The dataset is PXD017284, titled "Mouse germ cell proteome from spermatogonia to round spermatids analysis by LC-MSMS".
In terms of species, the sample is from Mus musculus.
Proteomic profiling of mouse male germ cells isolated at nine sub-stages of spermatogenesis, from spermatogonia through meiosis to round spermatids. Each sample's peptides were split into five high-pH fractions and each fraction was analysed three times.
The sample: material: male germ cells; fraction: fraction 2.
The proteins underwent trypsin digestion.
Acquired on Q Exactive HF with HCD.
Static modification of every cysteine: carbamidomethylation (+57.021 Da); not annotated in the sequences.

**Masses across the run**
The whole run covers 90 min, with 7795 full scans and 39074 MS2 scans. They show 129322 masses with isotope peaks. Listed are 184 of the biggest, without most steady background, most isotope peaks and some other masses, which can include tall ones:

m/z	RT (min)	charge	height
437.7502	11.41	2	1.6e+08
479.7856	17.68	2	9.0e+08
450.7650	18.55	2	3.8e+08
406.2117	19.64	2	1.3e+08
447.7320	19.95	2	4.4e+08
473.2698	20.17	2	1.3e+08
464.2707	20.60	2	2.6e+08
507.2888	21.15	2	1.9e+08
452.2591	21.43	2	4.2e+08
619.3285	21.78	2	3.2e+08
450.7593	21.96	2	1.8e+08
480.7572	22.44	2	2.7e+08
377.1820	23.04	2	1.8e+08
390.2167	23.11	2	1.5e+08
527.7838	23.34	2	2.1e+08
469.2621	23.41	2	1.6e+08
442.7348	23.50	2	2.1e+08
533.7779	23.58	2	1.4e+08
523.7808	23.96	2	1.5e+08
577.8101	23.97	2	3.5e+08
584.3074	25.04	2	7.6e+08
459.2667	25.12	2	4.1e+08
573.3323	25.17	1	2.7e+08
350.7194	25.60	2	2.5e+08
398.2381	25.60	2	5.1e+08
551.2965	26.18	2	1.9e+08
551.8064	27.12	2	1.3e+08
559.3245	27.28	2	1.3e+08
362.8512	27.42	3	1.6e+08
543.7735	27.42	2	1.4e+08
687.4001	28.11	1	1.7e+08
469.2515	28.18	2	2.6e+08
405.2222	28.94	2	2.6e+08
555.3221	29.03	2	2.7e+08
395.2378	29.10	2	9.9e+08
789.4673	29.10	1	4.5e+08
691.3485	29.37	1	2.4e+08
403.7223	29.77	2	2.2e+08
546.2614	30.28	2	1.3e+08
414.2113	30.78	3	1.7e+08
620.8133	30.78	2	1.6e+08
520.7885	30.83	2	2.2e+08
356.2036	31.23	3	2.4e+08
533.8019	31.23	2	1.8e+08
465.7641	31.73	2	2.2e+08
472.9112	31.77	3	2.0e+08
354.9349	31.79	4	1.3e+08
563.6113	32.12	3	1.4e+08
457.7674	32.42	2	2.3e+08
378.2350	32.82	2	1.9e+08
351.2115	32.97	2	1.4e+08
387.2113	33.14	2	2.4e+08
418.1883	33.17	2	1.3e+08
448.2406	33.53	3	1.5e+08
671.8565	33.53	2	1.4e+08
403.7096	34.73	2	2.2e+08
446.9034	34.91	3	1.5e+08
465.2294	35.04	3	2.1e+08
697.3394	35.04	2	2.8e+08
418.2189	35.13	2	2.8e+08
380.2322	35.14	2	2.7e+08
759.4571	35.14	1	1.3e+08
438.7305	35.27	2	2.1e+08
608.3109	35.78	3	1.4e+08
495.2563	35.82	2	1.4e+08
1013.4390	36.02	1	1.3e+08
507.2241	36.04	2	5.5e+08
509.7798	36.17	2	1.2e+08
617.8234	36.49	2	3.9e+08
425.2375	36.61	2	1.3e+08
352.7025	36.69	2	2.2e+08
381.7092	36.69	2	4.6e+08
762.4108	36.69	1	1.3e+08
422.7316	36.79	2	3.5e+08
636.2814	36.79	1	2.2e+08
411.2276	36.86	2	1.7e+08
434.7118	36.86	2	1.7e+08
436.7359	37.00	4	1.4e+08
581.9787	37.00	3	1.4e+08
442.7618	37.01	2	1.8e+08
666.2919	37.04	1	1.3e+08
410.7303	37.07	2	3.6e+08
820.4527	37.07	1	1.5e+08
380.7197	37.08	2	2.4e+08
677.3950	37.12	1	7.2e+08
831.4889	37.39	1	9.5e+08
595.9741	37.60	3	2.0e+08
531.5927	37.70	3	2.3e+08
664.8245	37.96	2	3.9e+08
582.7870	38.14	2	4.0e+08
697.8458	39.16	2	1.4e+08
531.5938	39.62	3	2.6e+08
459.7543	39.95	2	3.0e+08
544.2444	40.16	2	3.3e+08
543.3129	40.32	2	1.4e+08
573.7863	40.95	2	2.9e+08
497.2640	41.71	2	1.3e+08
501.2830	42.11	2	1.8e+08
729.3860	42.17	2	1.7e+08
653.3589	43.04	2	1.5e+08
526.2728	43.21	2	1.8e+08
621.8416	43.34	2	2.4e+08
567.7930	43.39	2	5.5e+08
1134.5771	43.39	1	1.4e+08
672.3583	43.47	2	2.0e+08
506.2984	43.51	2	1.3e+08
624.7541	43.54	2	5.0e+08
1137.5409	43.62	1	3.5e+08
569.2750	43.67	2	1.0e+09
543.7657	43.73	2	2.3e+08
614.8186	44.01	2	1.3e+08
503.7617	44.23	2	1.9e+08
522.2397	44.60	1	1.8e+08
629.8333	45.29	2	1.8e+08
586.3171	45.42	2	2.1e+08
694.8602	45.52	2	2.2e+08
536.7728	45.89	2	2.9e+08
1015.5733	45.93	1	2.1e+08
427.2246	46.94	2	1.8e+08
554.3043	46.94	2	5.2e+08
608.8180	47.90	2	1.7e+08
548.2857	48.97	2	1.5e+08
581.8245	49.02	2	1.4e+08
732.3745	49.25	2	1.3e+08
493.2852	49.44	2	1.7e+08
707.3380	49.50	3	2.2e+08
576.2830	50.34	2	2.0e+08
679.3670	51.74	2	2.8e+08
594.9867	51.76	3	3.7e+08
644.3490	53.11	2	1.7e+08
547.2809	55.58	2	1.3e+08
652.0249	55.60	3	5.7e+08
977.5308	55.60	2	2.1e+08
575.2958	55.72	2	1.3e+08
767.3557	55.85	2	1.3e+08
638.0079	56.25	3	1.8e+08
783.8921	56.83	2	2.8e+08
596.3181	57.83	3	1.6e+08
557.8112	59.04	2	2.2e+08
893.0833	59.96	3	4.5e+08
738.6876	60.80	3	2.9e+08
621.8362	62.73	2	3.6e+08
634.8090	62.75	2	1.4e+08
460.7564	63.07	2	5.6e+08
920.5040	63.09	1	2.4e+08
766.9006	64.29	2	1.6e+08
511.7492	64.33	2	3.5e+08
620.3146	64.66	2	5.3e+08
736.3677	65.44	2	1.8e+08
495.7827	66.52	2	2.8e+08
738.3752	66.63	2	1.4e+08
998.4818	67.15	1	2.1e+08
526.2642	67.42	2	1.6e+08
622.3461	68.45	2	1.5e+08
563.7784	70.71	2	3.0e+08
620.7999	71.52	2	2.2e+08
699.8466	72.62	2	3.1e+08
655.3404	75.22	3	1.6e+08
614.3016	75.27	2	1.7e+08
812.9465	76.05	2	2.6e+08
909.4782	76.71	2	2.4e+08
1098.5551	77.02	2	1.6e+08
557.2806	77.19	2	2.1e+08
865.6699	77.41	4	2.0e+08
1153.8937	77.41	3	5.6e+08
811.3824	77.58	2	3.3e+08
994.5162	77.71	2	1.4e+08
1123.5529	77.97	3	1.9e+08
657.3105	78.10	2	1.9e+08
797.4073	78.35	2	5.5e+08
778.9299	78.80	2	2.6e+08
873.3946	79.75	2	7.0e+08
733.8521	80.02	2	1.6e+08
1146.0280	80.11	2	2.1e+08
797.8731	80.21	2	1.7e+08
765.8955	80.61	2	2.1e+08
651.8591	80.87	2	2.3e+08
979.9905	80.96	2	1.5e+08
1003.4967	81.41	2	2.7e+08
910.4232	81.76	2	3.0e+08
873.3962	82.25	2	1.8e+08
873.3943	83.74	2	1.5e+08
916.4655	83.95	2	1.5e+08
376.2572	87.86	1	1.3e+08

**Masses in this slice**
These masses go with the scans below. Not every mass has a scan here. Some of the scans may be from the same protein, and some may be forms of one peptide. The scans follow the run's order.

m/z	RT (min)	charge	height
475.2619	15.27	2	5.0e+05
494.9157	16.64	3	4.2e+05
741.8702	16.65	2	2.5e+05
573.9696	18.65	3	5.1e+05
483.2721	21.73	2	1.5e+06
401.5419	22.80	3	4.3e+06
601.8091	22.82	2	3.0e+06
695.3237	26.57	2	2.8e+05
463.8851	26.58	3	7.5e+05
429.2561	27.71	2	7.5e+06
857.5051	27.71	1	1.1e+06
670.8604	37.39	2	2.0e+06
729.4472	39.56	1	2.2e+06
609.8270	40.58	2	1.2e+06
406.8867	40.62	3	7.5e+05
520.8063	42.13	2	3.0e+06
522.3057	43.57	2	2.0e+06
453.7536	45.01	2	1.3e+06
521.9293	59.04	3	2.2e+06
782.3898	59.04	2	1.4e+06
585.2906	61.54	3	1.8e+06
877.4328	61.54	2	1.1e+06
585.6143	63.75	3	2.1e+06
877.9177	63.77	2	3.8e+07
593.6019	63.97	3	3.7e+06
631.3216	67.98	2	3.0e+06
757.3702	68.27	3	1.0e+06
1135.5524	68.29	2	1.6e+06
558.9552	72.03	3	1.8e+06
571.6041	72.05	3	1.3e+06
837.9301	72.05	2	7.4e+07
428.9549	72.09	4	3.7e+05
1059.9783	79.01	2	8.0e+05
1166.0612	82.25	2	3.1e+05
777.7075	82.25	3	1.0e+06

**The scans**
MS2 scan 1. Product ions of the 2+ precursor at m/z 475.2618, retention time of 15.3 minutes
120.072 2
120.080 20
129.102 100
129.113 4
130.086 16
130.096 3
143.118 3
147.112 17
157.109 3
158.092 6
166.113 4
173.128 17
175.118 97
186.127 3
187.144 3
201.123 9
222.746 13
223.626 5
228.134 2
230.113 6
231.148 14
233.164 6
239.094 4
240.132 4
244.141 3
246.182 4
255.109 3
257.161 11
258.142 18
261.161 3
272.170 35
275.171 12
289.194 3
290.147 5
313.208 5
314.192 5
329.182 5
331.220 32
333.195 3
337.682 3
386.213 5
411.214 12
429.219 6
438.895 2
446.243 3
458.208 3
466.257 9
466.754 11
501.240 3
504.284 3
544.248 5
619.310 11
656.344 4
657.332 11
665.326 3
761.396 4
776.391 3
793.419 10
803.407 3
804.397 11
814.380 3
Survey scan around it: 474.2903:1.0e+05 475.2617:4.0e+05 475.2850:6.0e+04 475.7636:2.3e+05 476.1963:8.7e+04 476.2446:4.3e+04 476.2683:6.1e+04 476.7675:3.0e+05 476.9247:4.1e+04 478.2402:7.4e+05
ID: KFIDDRR
Reliability: 0.90
Other contenders: none found
Assignments:
120.080	imm. F
129.113	imm. R
157.109	y1-H2O
158.092	y1-NH3
175.118	y1
313.208	y2-H2O
314.192	y2-NH3
331.220	y2
337.682	y5++
411.214	y6++
429.219	y3-NH3
446.243	y3
466.257	p-H2O++
466.754	p-NH3++
504.284	b4
544.248	y4-NH3
619.310	b5
656.344	y5-H2O
657.332	y5-NH3
803.407	y6-H2O
804.397	y6-NH3

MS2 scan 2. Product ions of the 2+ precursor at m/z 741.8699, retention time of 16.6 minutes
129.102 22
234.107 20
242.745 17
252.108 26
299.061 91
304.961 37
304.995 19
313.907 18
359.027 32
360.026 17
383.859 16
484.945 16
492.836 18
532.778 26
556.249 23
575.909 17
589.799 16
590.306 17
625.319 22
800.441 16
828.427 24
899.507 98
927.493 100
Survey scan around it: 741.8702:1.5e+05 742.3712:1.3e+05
ID: RGQASQSLVHNASQ
Reliability: 0.90
Other contenders: none found
Assignments:
234.107	y2
532.778	b10++
556.249	y5
589.799	b11++
590.306	b11++ 13C
625.319	b12++
828.427	b8
927.493	b9

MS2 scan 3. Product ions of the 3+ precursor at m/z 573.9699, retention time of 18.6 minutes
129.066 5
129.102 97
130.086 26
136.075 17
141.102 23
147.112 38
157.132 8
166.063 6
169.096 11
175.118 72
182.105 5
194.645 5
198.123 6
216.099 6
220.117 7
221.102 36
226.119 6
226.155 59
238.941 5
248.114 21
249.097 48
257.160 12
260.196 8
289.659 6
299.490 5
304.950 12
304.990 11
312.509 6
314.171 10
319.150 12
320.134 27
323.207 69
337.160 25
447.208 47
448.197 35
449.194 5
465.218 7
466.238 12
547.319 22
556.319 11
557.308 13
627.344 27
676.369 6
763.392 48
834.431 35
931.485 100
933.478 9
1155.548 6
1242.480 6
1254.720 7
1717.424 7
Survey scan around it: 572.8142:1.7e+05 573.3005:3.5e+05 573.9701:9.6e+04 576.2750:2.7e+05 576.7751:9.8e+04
ID: QHAQPPKPASESSVVR at M+2
Reliability: 0.99
Other contenders: none found
Assignments:
141.102	int. PA-CO
169.096	int. PA
175.118	y1
198.123	int. QP-CO
226.119	int. QP
226.155	int. PK
248.114	b2-H2O
249.097	b2-NH3
257.160	y2-NH3
319.150	b3-H2O
320.134	b3-NH3
323.207	int. PPK
337.160	b3
447.208	b4-H2O
448.197	b4-NH3
465.218	b4
547.319	y5
627.344	y12++
763.392	y7
834.431	y8
931.485	y9

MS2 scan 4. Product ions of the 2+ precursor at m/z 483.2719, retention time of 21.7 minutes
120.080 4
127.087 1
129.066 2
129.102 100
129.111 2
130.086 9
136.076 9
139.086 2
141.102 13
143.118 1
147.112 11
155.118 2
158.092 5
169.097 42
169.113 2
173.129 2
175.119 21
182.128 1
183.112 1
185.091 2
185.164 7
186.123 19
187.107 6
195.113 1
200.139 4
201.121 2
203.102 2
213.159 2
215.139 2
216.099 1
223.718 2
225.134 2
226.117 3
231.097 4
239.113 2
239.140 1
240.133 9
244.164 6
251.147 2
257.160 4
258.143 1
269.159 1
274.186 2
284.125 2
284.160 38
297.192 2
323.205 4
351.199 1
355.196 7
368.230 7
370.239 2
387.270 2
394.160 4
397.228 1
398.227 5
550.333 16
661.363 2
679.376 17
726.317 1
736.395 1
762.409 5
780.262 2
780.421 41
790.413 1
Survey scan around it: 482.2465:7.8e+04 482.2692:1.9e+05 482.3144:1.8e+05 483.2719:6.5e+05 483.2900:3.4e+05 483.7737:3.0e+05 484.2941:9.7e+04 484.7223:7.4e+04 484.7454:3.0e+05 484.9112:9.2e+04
ID: GKTEYLVR
Reliability: 0.99
Other contenders: none found
Assignments:
136.076	imm. Y
158.092	y1-NH3
169.097	b2-NH3
175.119	y1
186.123	b2
257.160	y2-NH3
269.159	b3-H2O
274.186	y2
370.239	y3-NH3
387.270	y3
394.160	int. TEY
550.333	y4
661.363	y5-H2O
679.376	y5
762.409	y6-H2O
780.421	y6

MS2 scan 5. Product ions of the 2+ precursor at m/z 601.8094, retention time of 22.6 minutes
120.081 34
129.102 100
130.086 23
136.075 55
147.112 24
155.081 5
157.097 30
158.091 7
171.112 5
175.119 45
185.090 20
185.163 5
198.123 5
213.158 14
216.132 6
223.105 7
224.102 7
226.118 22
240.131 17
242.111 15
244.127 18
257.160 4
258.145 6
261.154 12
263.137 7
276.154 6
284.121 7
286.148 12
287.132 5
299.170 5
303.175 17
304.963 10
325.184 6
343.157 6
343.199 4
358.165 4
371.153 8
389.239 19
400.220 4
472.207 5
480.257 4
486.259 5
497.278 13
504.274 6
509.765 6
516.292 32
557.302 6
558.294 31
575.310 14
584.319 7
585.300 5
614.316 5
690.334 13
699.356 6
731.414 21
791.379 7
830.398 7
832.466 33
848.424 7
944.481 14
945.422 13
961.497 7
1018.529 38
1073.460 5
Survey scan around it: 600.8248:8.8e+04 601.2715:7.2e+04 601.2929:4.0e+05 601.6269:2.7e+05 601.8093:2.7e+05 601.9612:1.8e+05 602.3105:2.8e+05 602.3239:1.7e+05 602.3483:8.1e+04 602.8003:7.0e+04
ID: SPGETSKPRPF
Reliability: 0.99
Other contenders: none found
Assignments:
120.081	imm. F
157.097	a2
185.090	b2
224.102	b3-H2O
242.111	b3
263.137	y2
284.121	int. PGE
343.157	a4
371.153	b4
472.207	b5
509.765	y9++
516.292	y4
558.294	y10++
731.414	y6
832.466	y7
944.481	y8-NH3
961.497	y8
1018.529	y9

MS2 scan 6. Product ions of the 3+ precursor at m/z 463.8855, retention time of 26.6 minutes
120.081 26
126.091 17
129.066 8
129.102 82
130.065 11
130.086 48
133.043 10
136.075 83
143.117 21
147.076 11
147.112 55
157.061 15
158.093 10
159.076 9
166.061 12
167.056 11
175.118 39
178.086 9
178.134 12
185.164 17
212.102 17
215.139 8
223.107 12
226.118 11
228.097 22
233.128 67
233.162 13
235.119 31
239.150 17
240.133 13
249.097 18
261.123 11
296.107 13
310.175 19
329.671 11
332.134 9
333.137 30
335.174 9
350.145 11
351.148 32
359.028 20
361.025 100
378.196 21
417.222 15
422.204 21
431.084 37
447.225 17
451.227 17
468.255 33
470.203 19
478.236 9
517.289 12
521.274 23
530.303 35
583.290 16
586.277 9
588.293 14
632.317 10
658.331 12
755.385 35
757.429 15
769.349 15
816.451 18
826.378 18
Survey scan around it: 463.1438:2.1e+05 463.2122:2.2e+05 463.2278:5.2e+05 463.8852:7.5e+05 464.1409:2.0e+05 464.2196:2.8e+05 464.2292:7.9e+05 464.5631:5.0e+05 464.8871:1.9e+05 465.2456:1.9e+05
ID: PYSSAEPHVSGMK
Reliability: 0.99
Other contenders: none found
Assignments:
129.102	y1-H2O
130.086	y1-NH3
136.075	imm. Y
147.112	y1
233.128	a2
261.123	b2
329.671	y6++
335.174	y3
378.196	y7++
422.204	y4
478.236	y9++
521.274	y5
658.331	y6
755.385	y7

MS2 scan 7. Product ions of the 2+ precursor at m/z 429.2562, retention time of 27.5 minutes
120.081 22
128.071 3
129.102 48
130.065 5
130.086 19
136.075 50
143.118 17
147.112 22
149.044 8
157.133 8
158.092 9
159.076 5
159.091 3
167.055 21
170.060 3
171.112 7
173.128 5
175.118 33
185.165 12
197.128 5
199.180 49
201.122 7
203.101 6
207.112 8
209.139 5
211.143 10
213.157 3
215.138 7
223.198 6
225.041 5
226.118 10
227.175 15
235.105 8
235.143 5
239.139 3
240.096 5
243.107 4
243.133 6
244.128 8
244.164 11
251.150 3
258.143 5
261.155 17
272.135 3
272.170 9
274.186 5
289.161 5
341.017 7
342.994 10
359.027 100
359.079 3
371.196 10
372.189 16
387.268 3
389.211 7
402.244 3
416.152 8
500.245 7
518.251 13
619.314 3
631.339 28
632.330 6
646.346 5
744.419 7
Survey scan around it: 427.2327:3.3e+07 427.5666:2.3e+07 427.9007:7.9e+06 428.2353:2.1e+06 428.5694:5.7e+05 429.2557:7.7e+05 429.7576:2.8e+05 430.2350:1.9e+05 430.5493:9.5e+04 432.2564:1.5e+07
ID: LLIEQNK
Reliability: 0.99
Other contenders: none found
Assignments:
129.102	y1-H2O
130.086	y1-NH3
147.112	y1
199.180	a2
227.175	b2
244.128	y2-NH3
261.155	y2
372.189	y3-NH3
389.211	y3
500.245	y4-H2O
518.251	y4
631.339	y5
744.419	y6

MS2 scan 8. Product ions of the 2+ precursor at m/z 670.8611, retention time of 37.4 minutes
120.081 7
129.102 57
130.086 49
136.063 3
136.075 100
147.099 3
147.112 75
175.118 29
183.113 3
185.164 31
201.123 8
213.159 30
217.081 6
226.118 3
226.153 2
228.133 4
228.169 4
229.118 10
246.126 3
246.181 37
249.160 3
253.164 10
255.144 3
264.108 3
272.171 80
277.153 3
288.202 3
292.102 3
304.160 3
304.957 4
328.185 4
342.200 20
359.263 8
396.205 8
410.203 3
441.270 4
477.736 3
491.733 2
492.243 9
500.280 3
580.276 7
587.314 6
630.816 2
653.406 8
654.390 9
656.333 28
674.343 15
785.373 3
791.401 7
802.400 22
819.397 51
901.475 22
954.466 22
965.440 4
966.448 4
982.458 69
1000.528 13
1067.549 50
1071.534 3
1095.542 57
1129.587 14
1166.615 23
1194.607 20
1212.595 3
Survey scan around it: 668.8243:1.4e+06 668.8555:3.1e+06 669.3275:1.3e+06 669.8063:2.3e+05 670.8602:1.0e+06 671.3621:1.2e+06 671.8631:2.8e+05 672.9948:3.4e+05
ID: IREQEYYLVK
Reliability: 0.99
Other contenders: none found
Assignments:
129.102	y1-H2O
130.086	y1-NH3
136.075	imm. Y
147.112	y1
185.164	int. LV-CO
213.159	int. LV
228.169	y2-H2O
246.181	y2
249.160	int. YL-CO
253.164	b2-NH3
277.153	int. YL
359.263	y3
410.203	b6++
491.733	b7++
656.333	b5
791.401	a6
819.397	b6
954.466	a7
965.440	b7-NH3
966.448	b7-NH3 13C
982.458	b7
1067.549	a8
1071.534	y8
1095.542	b8
1166.615	a9
1194.607	b9

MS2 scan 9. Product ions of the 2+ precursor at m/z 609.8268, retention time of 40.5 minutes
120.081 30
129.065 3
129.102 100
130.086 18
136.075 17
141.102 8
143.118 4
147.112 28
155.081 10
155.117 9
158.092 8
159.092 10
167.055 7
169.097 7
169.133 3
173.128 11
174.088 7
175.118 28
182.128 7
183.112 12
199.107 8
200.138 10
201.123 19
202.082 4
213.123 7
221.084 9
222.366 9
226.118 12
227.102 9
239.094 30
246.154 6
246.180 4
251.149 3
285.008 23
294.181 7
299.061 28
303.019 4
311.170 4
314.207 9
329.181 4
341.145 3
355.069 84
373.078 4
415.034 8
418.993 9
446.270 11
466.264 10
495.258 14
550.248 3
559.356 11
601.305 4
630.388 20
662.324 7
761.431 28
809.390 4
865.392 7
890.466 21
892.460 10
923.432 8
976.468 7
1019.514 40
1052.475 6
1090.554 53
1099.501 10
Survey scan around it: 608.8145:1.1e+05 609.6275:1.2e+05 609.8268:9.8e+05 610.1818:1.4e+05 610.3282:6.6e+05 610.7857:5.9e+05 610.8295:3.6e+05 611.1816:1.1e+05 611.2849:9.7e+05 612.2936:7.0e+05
ID: KAEEMALSLAR
Reliability: 0.99
Other contenders: none found
Assignments:
158.092	y1-NH3
175.118	y1
182.128	b2-H2O
183.112	b2-NH3
200.138	b2
246.154	y2
311.170	b3-H2O
314.207	int. LSL
329.181	b3
446.270	y4
559.356	y5
601.305	p-NH3++
630.388	y6
761.431	y7
890.466	y8
1019.514	y9
1090.554	y10
Likely co-fragmented peptide: APENFSQNWK (2+, m/z 610.78): y1 147.112, b2 169.097, y5 662.324, y6 809.390, y7 923.432, y8 1052.475

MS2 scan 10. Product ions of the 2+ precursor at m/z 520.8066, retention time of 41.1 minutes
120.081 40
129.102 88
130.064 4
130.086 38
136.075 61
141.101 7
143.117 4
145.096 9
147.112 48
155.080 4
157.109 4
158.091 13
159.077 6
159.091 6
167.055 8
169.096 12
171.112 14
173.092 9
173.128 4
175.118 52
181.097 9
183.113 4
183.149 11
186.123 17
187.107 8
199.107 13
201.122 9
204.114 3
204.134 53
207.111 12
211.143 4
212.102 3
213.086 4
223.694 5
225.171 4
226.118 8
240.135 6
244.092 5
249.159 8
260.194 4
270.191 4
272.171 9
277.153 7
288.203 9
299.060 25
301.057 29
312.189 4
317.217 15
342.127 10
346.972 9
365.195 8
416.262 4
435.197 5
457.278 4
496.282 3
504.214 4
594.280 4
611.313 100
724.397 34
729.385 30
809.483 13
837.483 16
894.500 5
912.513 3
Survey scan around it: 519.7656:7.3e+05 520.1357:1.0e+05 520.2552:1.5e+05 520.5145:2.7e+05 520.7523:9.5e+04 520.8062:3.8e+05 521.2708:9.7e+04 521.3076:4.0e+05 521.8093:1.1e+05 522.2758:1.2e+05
ID: RIPEDILGK
Reliability: 0.99
Other contenders: none found
Assignments:
129.102	y1-H2O
130.086	y1-NH3
147.112	y1
186.123	y2-H2O
187.107	y2-NH3
204.134	y2
240.135	b4-NH3++
270.191	b2
317.217	y3
342.127	int. PED
496.282	b4
594.280	b5-NH3
611.313	b5
724.397	b6
809.483	a7
837.483	b7
894.500	b8

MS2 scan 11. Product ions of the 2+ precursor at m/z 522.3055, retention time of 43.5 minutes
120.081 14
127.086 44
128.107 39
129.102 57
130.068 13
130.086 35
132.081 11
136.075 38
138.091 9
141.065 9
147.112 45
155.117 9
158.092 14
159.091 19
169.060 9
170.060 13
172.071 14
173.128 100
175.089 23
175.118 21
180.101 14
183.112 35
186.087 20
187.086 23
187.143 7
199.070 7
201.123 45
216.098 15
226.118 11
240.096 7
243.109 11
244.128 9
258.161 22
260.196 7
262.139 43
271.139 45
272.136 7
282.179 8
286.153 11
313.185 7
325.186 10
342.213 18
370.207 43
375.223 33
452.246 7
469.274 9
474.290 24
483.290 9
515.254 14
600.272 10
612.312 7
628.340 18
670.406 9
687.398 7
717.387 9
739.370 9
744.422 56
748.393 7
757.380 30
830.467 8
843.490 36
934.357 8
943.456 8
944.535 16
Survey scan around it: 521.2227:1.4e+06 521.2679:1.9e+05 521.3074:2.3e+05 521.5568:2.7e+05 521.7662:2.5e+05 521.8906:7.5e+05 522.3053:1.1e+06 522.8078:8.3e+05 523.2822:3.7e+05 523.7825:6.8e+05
ID: SLRGGVLWR
Reliability: 0.35
Other contenders: none found
Assignments:
158.092	y1-NH3
159.091	imm. W
173.128	a2
175.118	y1
183.112	b2-H2O
201.123	b2
342.213	b7++
474.290	y3
687.398	y6
843.490	y7

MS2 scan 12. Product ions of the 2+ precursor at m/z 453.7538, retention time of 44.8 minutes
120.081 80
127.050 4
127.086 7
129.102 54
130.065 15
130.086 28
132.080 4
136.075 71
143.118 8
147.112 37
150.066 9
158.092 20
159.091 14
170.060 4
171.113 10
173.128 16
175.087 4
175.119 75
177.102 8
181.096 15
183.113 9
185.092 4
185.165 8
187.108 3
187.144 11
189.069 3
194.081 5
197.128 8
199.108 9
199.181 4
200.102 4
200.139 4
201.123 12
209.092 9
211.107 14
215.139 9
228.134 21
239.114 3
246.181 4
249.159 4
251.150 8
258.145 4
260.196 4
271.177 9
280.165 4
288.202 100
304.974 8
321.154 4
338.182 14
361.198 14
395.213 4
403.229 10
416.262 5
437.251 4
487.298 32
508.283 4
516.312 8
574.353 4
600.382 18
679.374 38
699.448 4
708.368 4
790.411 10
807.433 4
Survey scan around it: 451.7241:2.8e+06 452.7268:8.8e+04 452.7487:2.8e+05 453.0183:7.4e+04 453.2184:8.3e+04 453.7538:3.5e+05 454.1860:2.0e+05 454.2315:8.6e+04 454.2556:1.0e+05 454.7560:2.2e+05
ID: VQYIDLR
Reliability: 0.99
Other contenders: none found
Assignments:
136.075	imm. Y
158.092	y1-NH3
175.119	y1
200.139	a2
211.107	b2-NH3
228.134	b2
271.177	y2-NH3
288.202	y2
395.213	y6-H2O++
403.229	y3
516.312	y4
679.374	y5
790.411	y6-NH3
807.433	y6

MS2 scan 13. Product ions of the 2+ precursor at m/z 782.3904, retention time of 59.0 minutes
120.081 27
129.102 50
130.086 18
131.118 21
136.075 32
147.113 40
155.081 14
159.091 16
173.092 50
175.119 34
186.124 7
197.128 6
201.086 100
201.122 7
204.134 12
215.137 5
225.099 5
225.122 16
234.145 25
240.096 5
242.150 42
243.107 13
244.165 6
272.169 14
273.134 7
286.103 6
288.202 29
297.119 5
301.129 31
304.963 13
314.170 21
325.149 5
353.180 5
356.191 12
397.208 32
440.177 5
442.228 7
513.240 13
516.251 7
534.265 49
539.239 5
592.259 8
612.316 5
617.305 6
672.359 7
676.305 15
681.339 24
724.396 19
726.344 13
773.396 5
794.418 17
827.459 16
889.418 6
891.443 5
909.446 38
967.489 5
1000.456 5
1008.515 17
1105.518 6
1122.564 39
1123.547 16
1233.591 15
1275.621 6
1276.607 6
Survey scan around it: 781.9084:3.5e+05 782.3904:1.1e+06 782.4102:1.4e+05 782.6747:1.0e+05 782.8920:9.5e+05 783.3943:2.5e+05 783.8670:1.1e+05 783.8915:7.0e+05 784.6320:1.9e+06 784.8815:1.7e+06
ID: AELQNVDLFHYSK
Reliability: 0.99
Other contenders: none found
Assignments:
120.081	imm. F
129.102	y1-H2O
130.086	y1-NH3
136.075	imm. Y
147.113	y1
173.092	a2
201.086	b2
234.145	y2
242.150	int. LQ
243.107	int. QN
273.134	int. HY-CO
301.129	int. HY
314.170	b3
356.191	int. LQN
397.208	y3
442.228	b4
516.251	y4-H2O
534.265	y4
539.239	b5-NH3
617.305	y10-NH3++
681.339	y5
773.396	p-H2O++
794.418	y6
891.443	y7-H2O
909.446	y7
1008.515	y8
1105.518	y9-NH3
1122.564	y9
1233.591	y10-NH3

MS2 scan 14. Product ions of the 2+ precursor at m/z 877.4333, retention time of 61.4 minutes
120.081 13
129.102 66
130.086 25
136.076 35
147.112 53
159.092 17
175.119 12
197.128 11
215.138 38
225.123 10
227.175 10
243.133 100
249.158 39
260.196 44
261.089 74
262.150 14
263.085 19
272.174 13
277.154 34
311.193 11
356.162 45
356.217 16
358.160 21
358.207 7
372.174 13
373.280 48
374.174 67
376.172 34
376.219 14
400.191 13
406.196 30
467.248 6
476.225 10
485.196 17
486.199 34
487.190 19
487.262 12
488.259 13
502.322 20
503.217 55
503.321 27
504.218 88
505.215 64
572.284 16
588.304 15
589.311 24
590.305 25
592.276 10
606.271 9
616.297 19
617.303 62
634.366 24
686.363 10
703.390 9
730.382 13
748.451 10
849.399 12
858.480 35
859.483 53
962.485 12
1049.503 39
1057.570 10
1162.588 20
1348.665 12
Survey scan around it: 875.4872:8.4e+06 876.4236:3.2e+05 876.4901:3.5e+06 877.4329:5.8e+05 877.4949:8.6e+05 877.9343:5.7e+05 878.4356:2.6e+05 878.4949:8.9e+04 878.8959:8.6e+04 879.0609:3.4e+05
ID: LYEWISIDKDDTGAK
Reliability: 0.99
Other contenders: none found
Assignments:
129.102	y1-H2O
130.086	y1-NH3
136.076	imm. Y
147.112	y1
159.092	imm. W
249.158	a2
277.154	b2
358.207	y4-H2O
376.219	y4
406.196	b3
592.276	b4
606.271	y6
849.399	y8
962.485	y9
1049.503	y10
1162.588	y11
1348.665	y12

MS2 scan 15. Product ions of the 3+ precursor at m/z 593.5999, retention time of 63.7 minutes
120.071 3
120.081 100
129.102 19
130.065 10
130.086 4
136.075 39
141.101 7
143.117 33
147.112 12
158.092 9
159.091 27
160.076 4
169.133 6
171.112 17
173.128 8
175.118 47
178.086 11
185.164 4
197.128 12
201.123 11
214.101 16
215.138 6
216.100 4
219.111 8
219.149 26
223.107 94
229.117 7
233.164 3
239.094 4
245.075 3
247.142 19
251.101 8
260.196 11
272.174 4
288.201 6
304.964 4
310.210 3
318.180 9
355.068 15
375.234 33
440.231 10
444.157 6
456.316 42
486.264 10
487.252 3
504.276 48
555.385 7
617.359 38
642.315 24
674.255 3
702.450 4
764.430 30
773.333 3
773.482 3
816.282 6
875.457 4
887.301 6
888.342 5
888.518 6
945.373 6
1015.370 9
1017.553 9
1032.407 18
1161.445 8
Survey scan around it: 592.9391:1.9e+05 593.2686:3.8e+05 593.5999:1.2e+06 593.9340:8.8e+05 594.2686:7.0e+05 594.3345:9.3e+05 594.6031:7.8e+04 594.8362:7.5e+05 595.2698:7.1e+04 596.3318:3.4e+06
ID: SYQDPSNAQFLESIR with an aluminium ion in place of three protons (+23.958 Da) (unlocalised)
Reliability: 0.90
Other contenders: none found
Assignments:
120.081	imm. F
136.075	imm. Y
158.092	y1-NH3
173.128	int. SI-CO
175.118	y1
201.123	int. SI
223.107	a2
251.101	b2
288.201	y2
375.234	y3
486.264	y4-H2O
487.252	y4-NH3
504.276	y4
617.359	y5
764.430	y6
816.282	b7
875.457	y7-NH3
887.301	b8
1015.370	b9

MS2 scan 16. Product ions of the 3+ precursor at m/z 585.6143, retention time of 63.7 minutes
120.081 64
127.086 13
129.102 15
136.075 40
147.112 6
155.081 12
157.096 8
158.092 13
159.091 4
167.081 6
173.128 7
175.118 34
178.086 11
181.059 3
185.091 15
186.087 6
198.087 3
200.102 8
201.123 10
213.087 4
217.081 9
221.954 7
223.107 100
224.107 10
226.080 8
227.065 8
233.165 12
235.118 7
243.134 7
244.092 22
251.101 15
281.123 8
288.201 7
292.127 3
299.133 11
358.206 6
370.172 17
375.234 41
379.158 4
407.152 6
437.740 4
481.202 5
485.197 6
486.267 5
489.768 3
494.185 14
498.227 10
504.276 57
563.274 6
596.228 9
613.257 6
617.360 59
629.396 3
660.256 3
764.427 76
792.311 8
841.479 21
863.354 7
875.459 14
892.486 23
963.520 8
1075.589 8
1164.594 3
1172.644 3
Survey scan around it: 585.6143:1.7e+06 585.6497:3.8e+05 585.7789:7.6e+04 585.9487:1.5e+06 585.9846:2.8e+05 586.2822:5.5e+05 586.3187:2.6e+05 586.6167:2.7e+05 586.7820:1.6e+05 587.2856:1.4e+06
Against scan 15, this peptide measures about 23.96 Da lighter. The peaks in common include scan 15's b2, y1, y2, y3, y4, y5 and y6. Shifted by that mass: scan 15's b7 to 792.311, b8 to 863.354.
ID: SYQDPSNAQFLESIR
Reliability: 0.99
Other contenders: none found
Assignments:
120.081	imm. F
136.075	imm. Y
157.096	int. PS-CO
158.092	y1-NH3
167.081	int. PS-H2O
173.128	int. SI-CO
175.118	y1
185.091	int. PS
186.087	int. NA
200.102	int. AQ
201.123	int. SI
213.087	int. DP
217.081	int. ES
223.107	a2
243.134	int. LE
244.092	int. QD
251.101	b2
281.123	int. PSN-H2O
288.201	y2
292.127	int. YQ
299.133	int. PSN
358.206	y3-NH3
370.172	int. PSNA
375.234	y3
379.158	b3
407.152	int. YQD
437.740	y7-H2O++
486.267	y4-H2O
494.185	b4
498.227	int. PSNAQ
504.276	y4
617.360	y5
660.256	b6-H2O
764.427	y6
792.311	b7
863.354	b8
875.459	y7-NH3
892.486	y7
963.520	y8
1164.594	y10

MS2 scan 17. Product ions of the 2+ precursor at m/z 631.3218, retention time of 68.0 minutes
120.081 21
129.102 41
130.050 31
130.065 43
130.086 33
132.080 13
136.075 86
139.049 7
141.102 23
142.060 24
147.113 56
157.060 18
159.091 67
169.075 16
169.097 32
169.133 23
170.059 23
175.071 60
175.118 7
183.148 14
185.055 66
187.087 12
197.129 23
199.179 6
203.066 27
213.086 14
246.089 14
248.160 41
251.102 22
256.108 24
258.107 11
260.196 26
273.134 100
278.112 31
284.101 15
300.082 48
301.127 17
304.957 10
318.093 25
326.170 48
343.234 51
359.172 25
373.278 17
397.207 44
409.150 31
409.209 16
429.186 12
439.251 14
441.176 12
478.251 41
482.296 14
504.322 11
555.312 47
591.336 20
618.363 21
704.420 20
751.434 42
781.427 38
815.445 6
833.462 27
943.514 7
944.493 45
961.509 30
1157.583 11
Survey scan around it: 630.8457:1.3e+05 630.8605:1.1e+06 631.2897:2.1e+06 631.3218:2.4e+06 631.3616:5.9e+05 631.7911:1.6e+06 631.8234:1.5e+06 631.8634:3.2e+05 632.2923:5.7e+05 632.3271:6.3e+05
ID: NWQELLTETK
Reliability: 0.99
Other contenders: none found
Assignments:
129.102	y1-H2O
130.086	y1-NH3
147.113	y1
159.091	imm. W
248.160	y2
273.134	a2
284.101	b2-NH3
301.127	b2
429.186	b3
478.251	y4
591.336	y5
704.420	y6
815.445	y7-H2O
833.462	y7
943.514	y8-H2O
944.493	y8-NH3
961.509	y8
Likely co-fragmented peptide: DSDYYNMLLK (2+, m/z 631.29): b2 203.066, y2 260.196, b3 318.093, y3 373.278, y4 504.322, y5 618.363, y6 781.427

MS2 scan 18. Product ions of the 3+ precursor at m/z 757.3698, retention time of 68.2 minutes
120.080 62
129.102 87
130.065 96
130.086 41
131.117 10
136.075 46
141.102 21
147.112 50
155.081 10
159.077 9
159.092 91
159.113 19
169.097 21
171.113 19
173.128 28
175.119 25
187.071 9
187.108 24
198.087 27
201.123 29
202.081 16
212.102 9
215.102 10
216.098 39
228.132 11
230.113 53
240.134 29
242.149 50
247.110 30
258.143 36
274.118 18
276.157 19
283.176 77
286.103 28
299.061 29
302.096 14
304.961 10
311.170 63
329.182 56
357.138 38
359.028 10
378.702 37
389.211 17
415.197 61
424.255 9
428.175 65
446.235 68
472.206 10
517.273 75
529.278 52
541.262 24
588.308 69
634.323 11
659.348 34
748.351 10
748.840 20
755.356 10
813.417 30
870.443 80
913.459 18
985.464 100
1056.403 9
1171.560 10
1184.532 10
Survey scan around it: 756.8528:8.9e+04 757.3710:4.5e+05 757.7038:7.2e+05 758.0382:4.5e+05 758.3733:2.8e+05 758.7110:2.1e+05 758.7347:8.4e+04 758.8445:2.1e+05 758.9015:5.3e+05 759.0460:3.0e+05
ID: IQSLGLGEDWSVDGGPAAAGGGQK
Reliability: 0.99
Other contenders: none found
Assignments:
129.102	y1-H2O
130.086	y1-NH3
141.102	int. PA-CO
147.112	y1
155.081	int. GP
159.077	int. GE-CO
159.092	imm. W
159.113	int. SV-CO
169.097	int. PA
171.113	int. LG
173.128	int. SL-CO
187.071	int. GE
187.108	int. SV
198.087	int. QS-H2O
201.123	int. SL
212.102	int. GGP
215.102	int. VD
216.098	int. QS
228.132	int. GLG
240.134	int. PAA
242.149	b2
258.143	y2-NH3
274.118	int. WS
302.096	int. GED
311.170	b3-H2O
329.182	b3
378.702	y9++
389.211	y4
424.255	b4-H2O
446.235	y5
517.273	y6
588.308	y7
659.348	y8
813.417	y10
870.443	y11
913.459	b9
985.464	y12
1171.560	y14

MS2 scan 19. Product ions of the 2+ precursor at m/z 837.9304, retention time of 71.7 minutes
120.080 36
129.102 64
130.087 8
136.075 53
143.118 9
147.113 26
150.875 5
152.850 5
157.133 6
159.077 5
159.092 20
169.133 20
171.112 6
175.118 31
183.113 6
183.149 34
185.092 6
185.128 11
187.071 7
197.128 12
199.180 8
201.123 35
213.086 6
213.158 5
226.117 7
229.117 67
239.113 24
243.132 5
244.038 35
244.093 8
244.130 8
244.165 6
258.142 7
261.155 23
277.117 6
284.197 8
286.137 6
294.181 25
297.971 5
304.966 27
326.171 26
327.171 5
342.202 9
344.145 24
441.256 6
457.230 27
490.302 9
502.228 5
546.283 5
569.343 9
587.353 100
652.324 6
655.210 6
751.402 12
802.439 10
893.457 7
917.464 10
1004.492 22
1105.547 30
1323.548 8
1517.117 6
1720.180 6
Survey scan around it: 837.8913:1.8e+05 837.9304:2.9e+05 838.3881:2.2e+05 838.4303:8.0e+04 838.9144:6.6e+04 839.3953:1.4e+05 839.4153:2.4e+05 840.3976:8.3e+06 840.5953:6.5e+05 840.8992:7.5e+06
ID: LDLDLTSDSQPPVFK
Reliability: 0.99
Other contenders: none found
Assignments:
120.080	imm. F
129.102	y1-H2O
130.087	y1-NH3
147.113	y1
201.123	a2
229.117	b2
294.181	y2
342.202	b3
344.145	int. DLD
457.230	b4
490.302	y4
587.353	y5
802.439	y7
917.464	y8
1004.492	y9
1105.547	y10

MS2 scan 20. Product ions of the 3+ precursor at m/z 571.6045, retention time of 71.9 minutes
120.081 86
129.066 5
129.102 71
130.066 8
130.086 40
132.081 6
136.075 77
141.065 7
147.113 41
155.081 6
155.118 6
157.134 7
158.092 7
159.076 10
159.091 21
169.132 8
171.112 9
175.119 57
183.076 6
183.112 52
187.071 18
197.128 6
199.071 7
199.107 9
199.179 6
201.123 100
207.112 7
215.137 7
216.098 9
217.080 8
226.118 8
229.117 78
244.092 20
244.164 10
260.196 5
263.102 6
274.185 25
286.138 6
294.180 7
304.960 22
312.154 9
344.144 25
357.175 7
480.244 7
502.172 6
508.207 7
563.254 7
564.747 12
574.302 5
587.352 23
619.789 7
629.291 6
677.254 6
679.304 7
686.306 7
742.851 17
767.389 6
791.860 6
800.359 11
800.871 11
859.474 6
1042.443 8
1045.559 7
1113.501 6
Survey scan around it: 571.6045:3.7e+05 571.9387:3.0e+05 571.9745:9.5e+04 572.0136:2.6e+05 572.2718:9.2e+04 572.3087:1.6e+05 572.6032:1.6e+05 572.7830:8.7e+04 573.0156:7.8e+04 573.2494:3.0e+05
Relative to scan 19, the neutral mass is about 37.95 Da heavier. Shared peaks include scan 19's b2, y1, y2 and y5. Moved by the same mass: that scan's y9 to 1042.443.
ID: LDLDLTSDSQPPVFK with a calcium ion in place of two protons (+37.947 Da) (unlocalised)
Reliability: 0.90
Other contenders: none found
Assignments:
120.081	imm. F
129.102	y1-H2O
130.086	y1-NH3
147.113	y1
197.128	y3++
201.123	a2
215.137	int. LT
216.098	int. SQ
226.118	int. QP
229.117	b2
294.180	y2
344.144	int. DLD
587.352	y5
619.789	y11-H2O++
686.306	y12++
742.851	y13++
800.359	y14++
1042.443	y9

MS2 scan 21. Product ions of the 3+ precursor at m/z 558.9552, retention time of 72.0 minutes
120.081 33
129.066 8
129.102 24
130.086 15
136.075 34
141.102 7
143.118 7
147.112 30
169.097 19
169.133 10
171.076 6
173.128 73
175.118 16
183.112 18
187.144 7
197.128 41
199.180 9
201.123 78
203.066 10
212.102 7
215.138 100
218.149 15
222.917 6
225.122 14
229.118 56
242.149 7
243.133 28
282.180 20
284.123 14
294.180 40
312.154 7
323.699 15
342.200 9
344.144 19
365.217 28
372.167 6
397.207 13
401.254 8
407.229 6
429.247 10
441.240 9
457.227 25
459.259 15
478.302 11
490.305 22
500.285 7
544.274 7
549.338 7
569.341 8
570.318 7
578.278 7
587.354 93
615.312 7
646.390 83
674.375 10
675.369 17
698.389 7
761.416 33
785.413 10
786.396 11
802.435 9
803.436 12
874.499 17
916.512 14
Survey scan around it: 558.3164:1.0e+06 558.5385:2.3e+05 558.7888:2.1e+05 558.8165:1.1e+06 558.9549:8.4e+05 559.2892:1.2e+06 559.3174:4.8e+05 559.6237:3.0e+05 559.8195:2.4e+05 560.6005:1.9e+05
Same neutral mass as scan 19, at another charge and at about the same time. Recurring here: scan 19's b2, b3, b4, y1, y2, y4, y5 and y7.
ID: LDLDLTSDSQPPVFK
Reliability: 0.99
Other contenders: none found
Assignments:
120.081	imm. F
129.102	y1-H2O
130.086	y1-NH3
147.112	y1
197.128	y3++
201.123	a2
229.118	b2
294.180	y2
342.200	b3
344.144	int. DLD
457.227	b4
490.305	y4
544.274	y10-H2O++
570.318	b5
587.354	y5
698.389	y6-NH3
785.413	y7-NH3
802.435	y7

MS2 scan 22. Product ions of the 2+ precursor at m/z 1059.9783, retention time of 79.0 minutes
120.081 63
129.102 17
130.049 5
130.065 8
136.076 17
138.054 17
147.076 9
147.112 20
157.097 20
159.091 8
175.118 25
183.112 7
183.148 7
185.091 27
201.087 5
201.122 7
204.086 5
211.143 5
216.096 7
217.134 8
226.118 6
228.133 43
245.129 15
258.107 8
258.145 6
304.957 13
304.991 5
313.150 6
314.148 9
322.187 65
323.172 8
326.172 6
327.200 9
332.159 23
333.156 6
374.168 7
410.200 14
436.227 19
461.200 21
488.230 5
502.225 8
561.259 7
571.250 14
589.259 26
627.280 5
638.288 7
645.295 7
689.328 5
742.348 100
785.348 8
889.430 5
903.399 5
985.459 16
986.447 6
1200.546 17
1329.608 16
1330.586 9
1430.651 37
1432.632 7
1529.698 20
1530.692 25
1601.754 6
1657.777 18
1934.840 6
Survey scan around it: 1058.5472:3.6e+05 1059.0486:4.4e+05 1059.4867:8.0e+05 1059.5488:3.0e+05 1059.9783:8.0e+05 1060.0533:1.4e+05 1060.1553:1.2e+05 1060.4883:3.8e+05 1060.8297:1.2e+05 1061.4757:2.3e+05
ID: SPFEGAVTESQSLFSDNFR at M+1
Reliability: 0.75
Other contenders: none found
Assignments:
120.081	imm. F
157.097	a2
175.118	y1
183.112	int. VT-H2O
185.091	b2
201.122	int. VT
216.096	int. SQ
217.134	int. PF-CO
228.133	int. GAV
245.129	int. PF
258.107	int. EGA
314.148	b3-H2O
322.187	y2
332.159	b3
374.168	int. PFE
436.227	y3
461.200	b4
502.225	int. PFEGA
571.250	b6-H2O
589.259	b6
638.288	y5
785.348	y6
985.459	y8
1200.546	y10
1329.608	y11
1430.651	y12
1529.698	y13
1530.692	y13 13C
1657.777	y15

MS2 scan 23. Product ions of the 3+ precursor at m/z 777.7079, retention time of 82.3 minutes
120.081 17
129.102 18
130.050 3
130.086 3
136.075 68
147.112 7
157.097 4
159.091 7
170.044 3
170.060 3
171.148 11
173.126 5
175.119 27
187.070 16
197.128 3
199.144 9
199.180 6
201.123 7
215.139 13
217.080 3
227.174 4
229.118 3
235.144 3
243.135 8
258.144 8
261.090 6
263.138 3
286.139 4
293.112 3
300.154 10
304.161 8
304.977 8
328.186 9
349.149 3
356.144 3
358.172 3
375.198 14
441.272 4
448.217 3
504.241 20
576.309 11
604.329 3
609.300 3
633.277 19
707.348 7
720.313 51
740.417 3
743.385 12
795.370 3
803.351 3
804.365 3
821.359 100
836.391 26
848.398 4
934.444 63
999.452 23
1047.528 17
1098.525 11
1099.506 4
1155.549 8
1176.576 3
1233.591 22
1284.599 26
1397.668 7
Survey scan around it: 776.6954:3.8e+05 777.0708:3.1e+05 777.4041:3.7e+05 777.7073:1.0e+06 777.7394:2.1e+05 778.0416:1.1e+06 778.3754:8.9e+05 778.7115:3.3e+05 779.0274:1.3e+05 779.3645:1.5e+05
ID: KNSFVMEYVGEIITSEEAER
Reliability: 0.99
Other contenders: none found
Assignments:
120.081	imm. F
129.102	int. VG-CO
136.075	imm. Y
157.097	int. VG
175.119	y1
187.070	int. GE
197.128	int. IT-H2O
199.180	int. II-CO
215.139	int. IT
217.080	int. SE
227.174	int. II
235.144	int. YV-CO
243.135	int. EI
261.090	int. ME
263.138	int. YV
286.139	int. VGE
293.112	int. EY
300.154	int. GEI
304.161	y2
349.149	int. NSF
358.172	y3-NH3
375.198	y3
448.217	int. NSFV
504.241	y4
576.309	b5
633.277	y5
707.348	b6
720.313	y6
803.351	y7-H2O
804.365	y14-NH3++
821.359	y7
836.391	b7
934.444	y8
999.452	b8
1047.528	y9
1098.525	b9
1155.549	b10
1176.576	y10
1233.591	y11
1284.599	b11
1397.668	b12
Likely co-fragmented peptide: VVELLADIVQNSSLEDSQIEK (3+, m/z 777.07): y1 147.112, b2 199.144, b3 328.186, b4 441.272, y5 604.329, b7 740.417, y7 848.398

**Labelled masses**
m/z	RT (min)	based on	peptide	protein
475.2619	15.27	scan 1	KFIDDRR	Cdyl
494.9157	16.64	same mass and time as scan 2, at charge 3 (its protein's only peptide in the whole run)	RGQASQSLVHNASQ	SCAN domain-containing protein 1 (A0ABA7IXG3) (rests on one peptide)
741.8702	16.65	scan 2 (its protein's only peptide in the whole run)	RGQASQSLVHNASQ	SCAN domain-containing protein 1 (A0ABA7IXG3) (rests on one peptide)
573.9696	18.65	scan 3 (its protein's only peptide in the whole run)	QHAQPPKPASESSVVR at M+2	Tbck (rests on one peptide)
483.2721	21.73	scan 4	GKTEYLVR	Cdyl
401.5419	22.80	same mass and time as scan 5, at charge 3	SPGETSKPRPF	Nsfl1c
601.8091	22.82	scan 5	SPGETSKPRPF	Nsfl1c
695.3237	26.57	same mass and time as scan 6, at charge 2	PYSSAEPHVSGMK	Trim28
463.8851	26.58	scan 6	PYSSAEPHVSGMK	Trim28
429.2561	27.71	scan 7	LLIEQNK	Plod1
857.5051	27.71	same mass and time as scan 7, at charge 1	LLIEQNK	Plod1
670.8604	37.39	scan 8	IREQEYYLVK	Suv39h1
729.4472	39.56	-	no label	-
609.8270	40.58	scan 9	KAEEMALSLAR	Rbck1
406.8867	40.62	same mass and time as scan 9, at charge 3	KAEEMALSLAR	Rbck1
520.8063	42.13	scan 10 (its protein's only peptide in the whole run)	RIPEDILGK	Map2k2 (rests on one peptide)
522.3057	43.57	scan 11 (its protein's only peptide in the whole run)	SLRGGVLWR (only a guess)	Pisd, if the peptide is right (rests on one peptide)
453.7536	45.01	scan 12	VQYIDLR	Adck5
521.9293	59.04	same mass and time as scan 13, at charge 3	AELQNVDLFHYSK	Plod1
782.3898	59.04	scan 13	AELQNVDLFHYSK	Plod1
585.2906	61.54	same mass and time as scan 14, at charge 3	LYEWISIDKDDTGAK	Inppl1
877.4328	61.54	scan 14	LYEWISIDKDDTGAK	Inppl1
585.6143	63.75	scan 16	SYQDPSNAQFLESIR	Nsfl1c
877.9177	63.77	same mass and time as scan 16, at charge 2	SYQDPSNAQFLESIR	Nsfl1c
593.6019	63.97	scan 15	SYQDPSNAQFLESIR, carrying an aluminium ion in place of three protons (+23.958 Da) at an undetermined site	Nsfl1c
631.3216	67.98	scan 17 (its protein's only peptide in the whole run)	NWQELLTETK	Syce3 (rests on one peptide)
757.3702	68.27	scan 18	IQSLGLGEDWSVDGGPAAAGGGQK	Plod1
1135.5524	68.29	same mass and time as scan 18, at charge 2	IQSLGLGEDWSVDGGPAAAGGGQK	Plod1
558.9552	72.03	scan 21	LDLDLTSDSQPPVFK	Trim28
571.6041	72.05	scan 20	LDLDLTSDSQPPVFK and a calcium ion in place of two protons (+37.947 Da), position not fixed by the fragments	Trim28
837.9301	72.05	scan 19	LDLDLTSDSQPPVFK	Trim28
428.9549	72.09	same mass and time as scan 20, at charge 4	LDLDLTSDSQPPVFK and a calcium ion in place of two protons (+37.947 Da), position not fixed by the fragments	Trim28
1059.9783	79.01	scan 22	SPFEGAVTESQSLFSDNFR at M+1 (uncertain)	Cnot4, if the peptide is right
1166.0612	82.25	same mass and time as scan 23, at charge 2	KNSFVMEYVGEIITSEEAER	Suv39h1
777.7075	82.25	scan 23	KNSFVMEYVGEIITSEEAER	Suv39h1

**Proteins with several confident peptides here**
- Scans 1 and 4: 2 peptides of Chromodomain Y-like protein (Cdyl, Q9WTK2). These scans cover residues 70-77 and 309-315 of its 593 residues.
- Scans 5, 15 and 16: 2 peptides of NSFL1 cofactor p47 (Nsfl1c, Q9CZ44). These scans cover residues 140-150 and 200-214 of its 370 residues.
- Scans 6, 19, 20 and 21: 2 peptides of Transcription intermediary factor 1-beta (Trim28, Q62318). These scans cover residues 457-469 and 493-507 of its 834 residues.
- Scans 7, 13 and 18: 3 peptides of Procollagen-lysine,2-oxoglutarate 5-dioxygenase 1 (Plod1, Q9R0E2). These scans cover residues 55-78, 396-402 and 465-477 of its 728 residues.
- Scans 8 and 23: 2 peptides of Histone-lysine N-methyltransferase SUV39H1 (Suv39h1, O54864). These scans cover residues 54-63 and 266-285 of its 412 residues.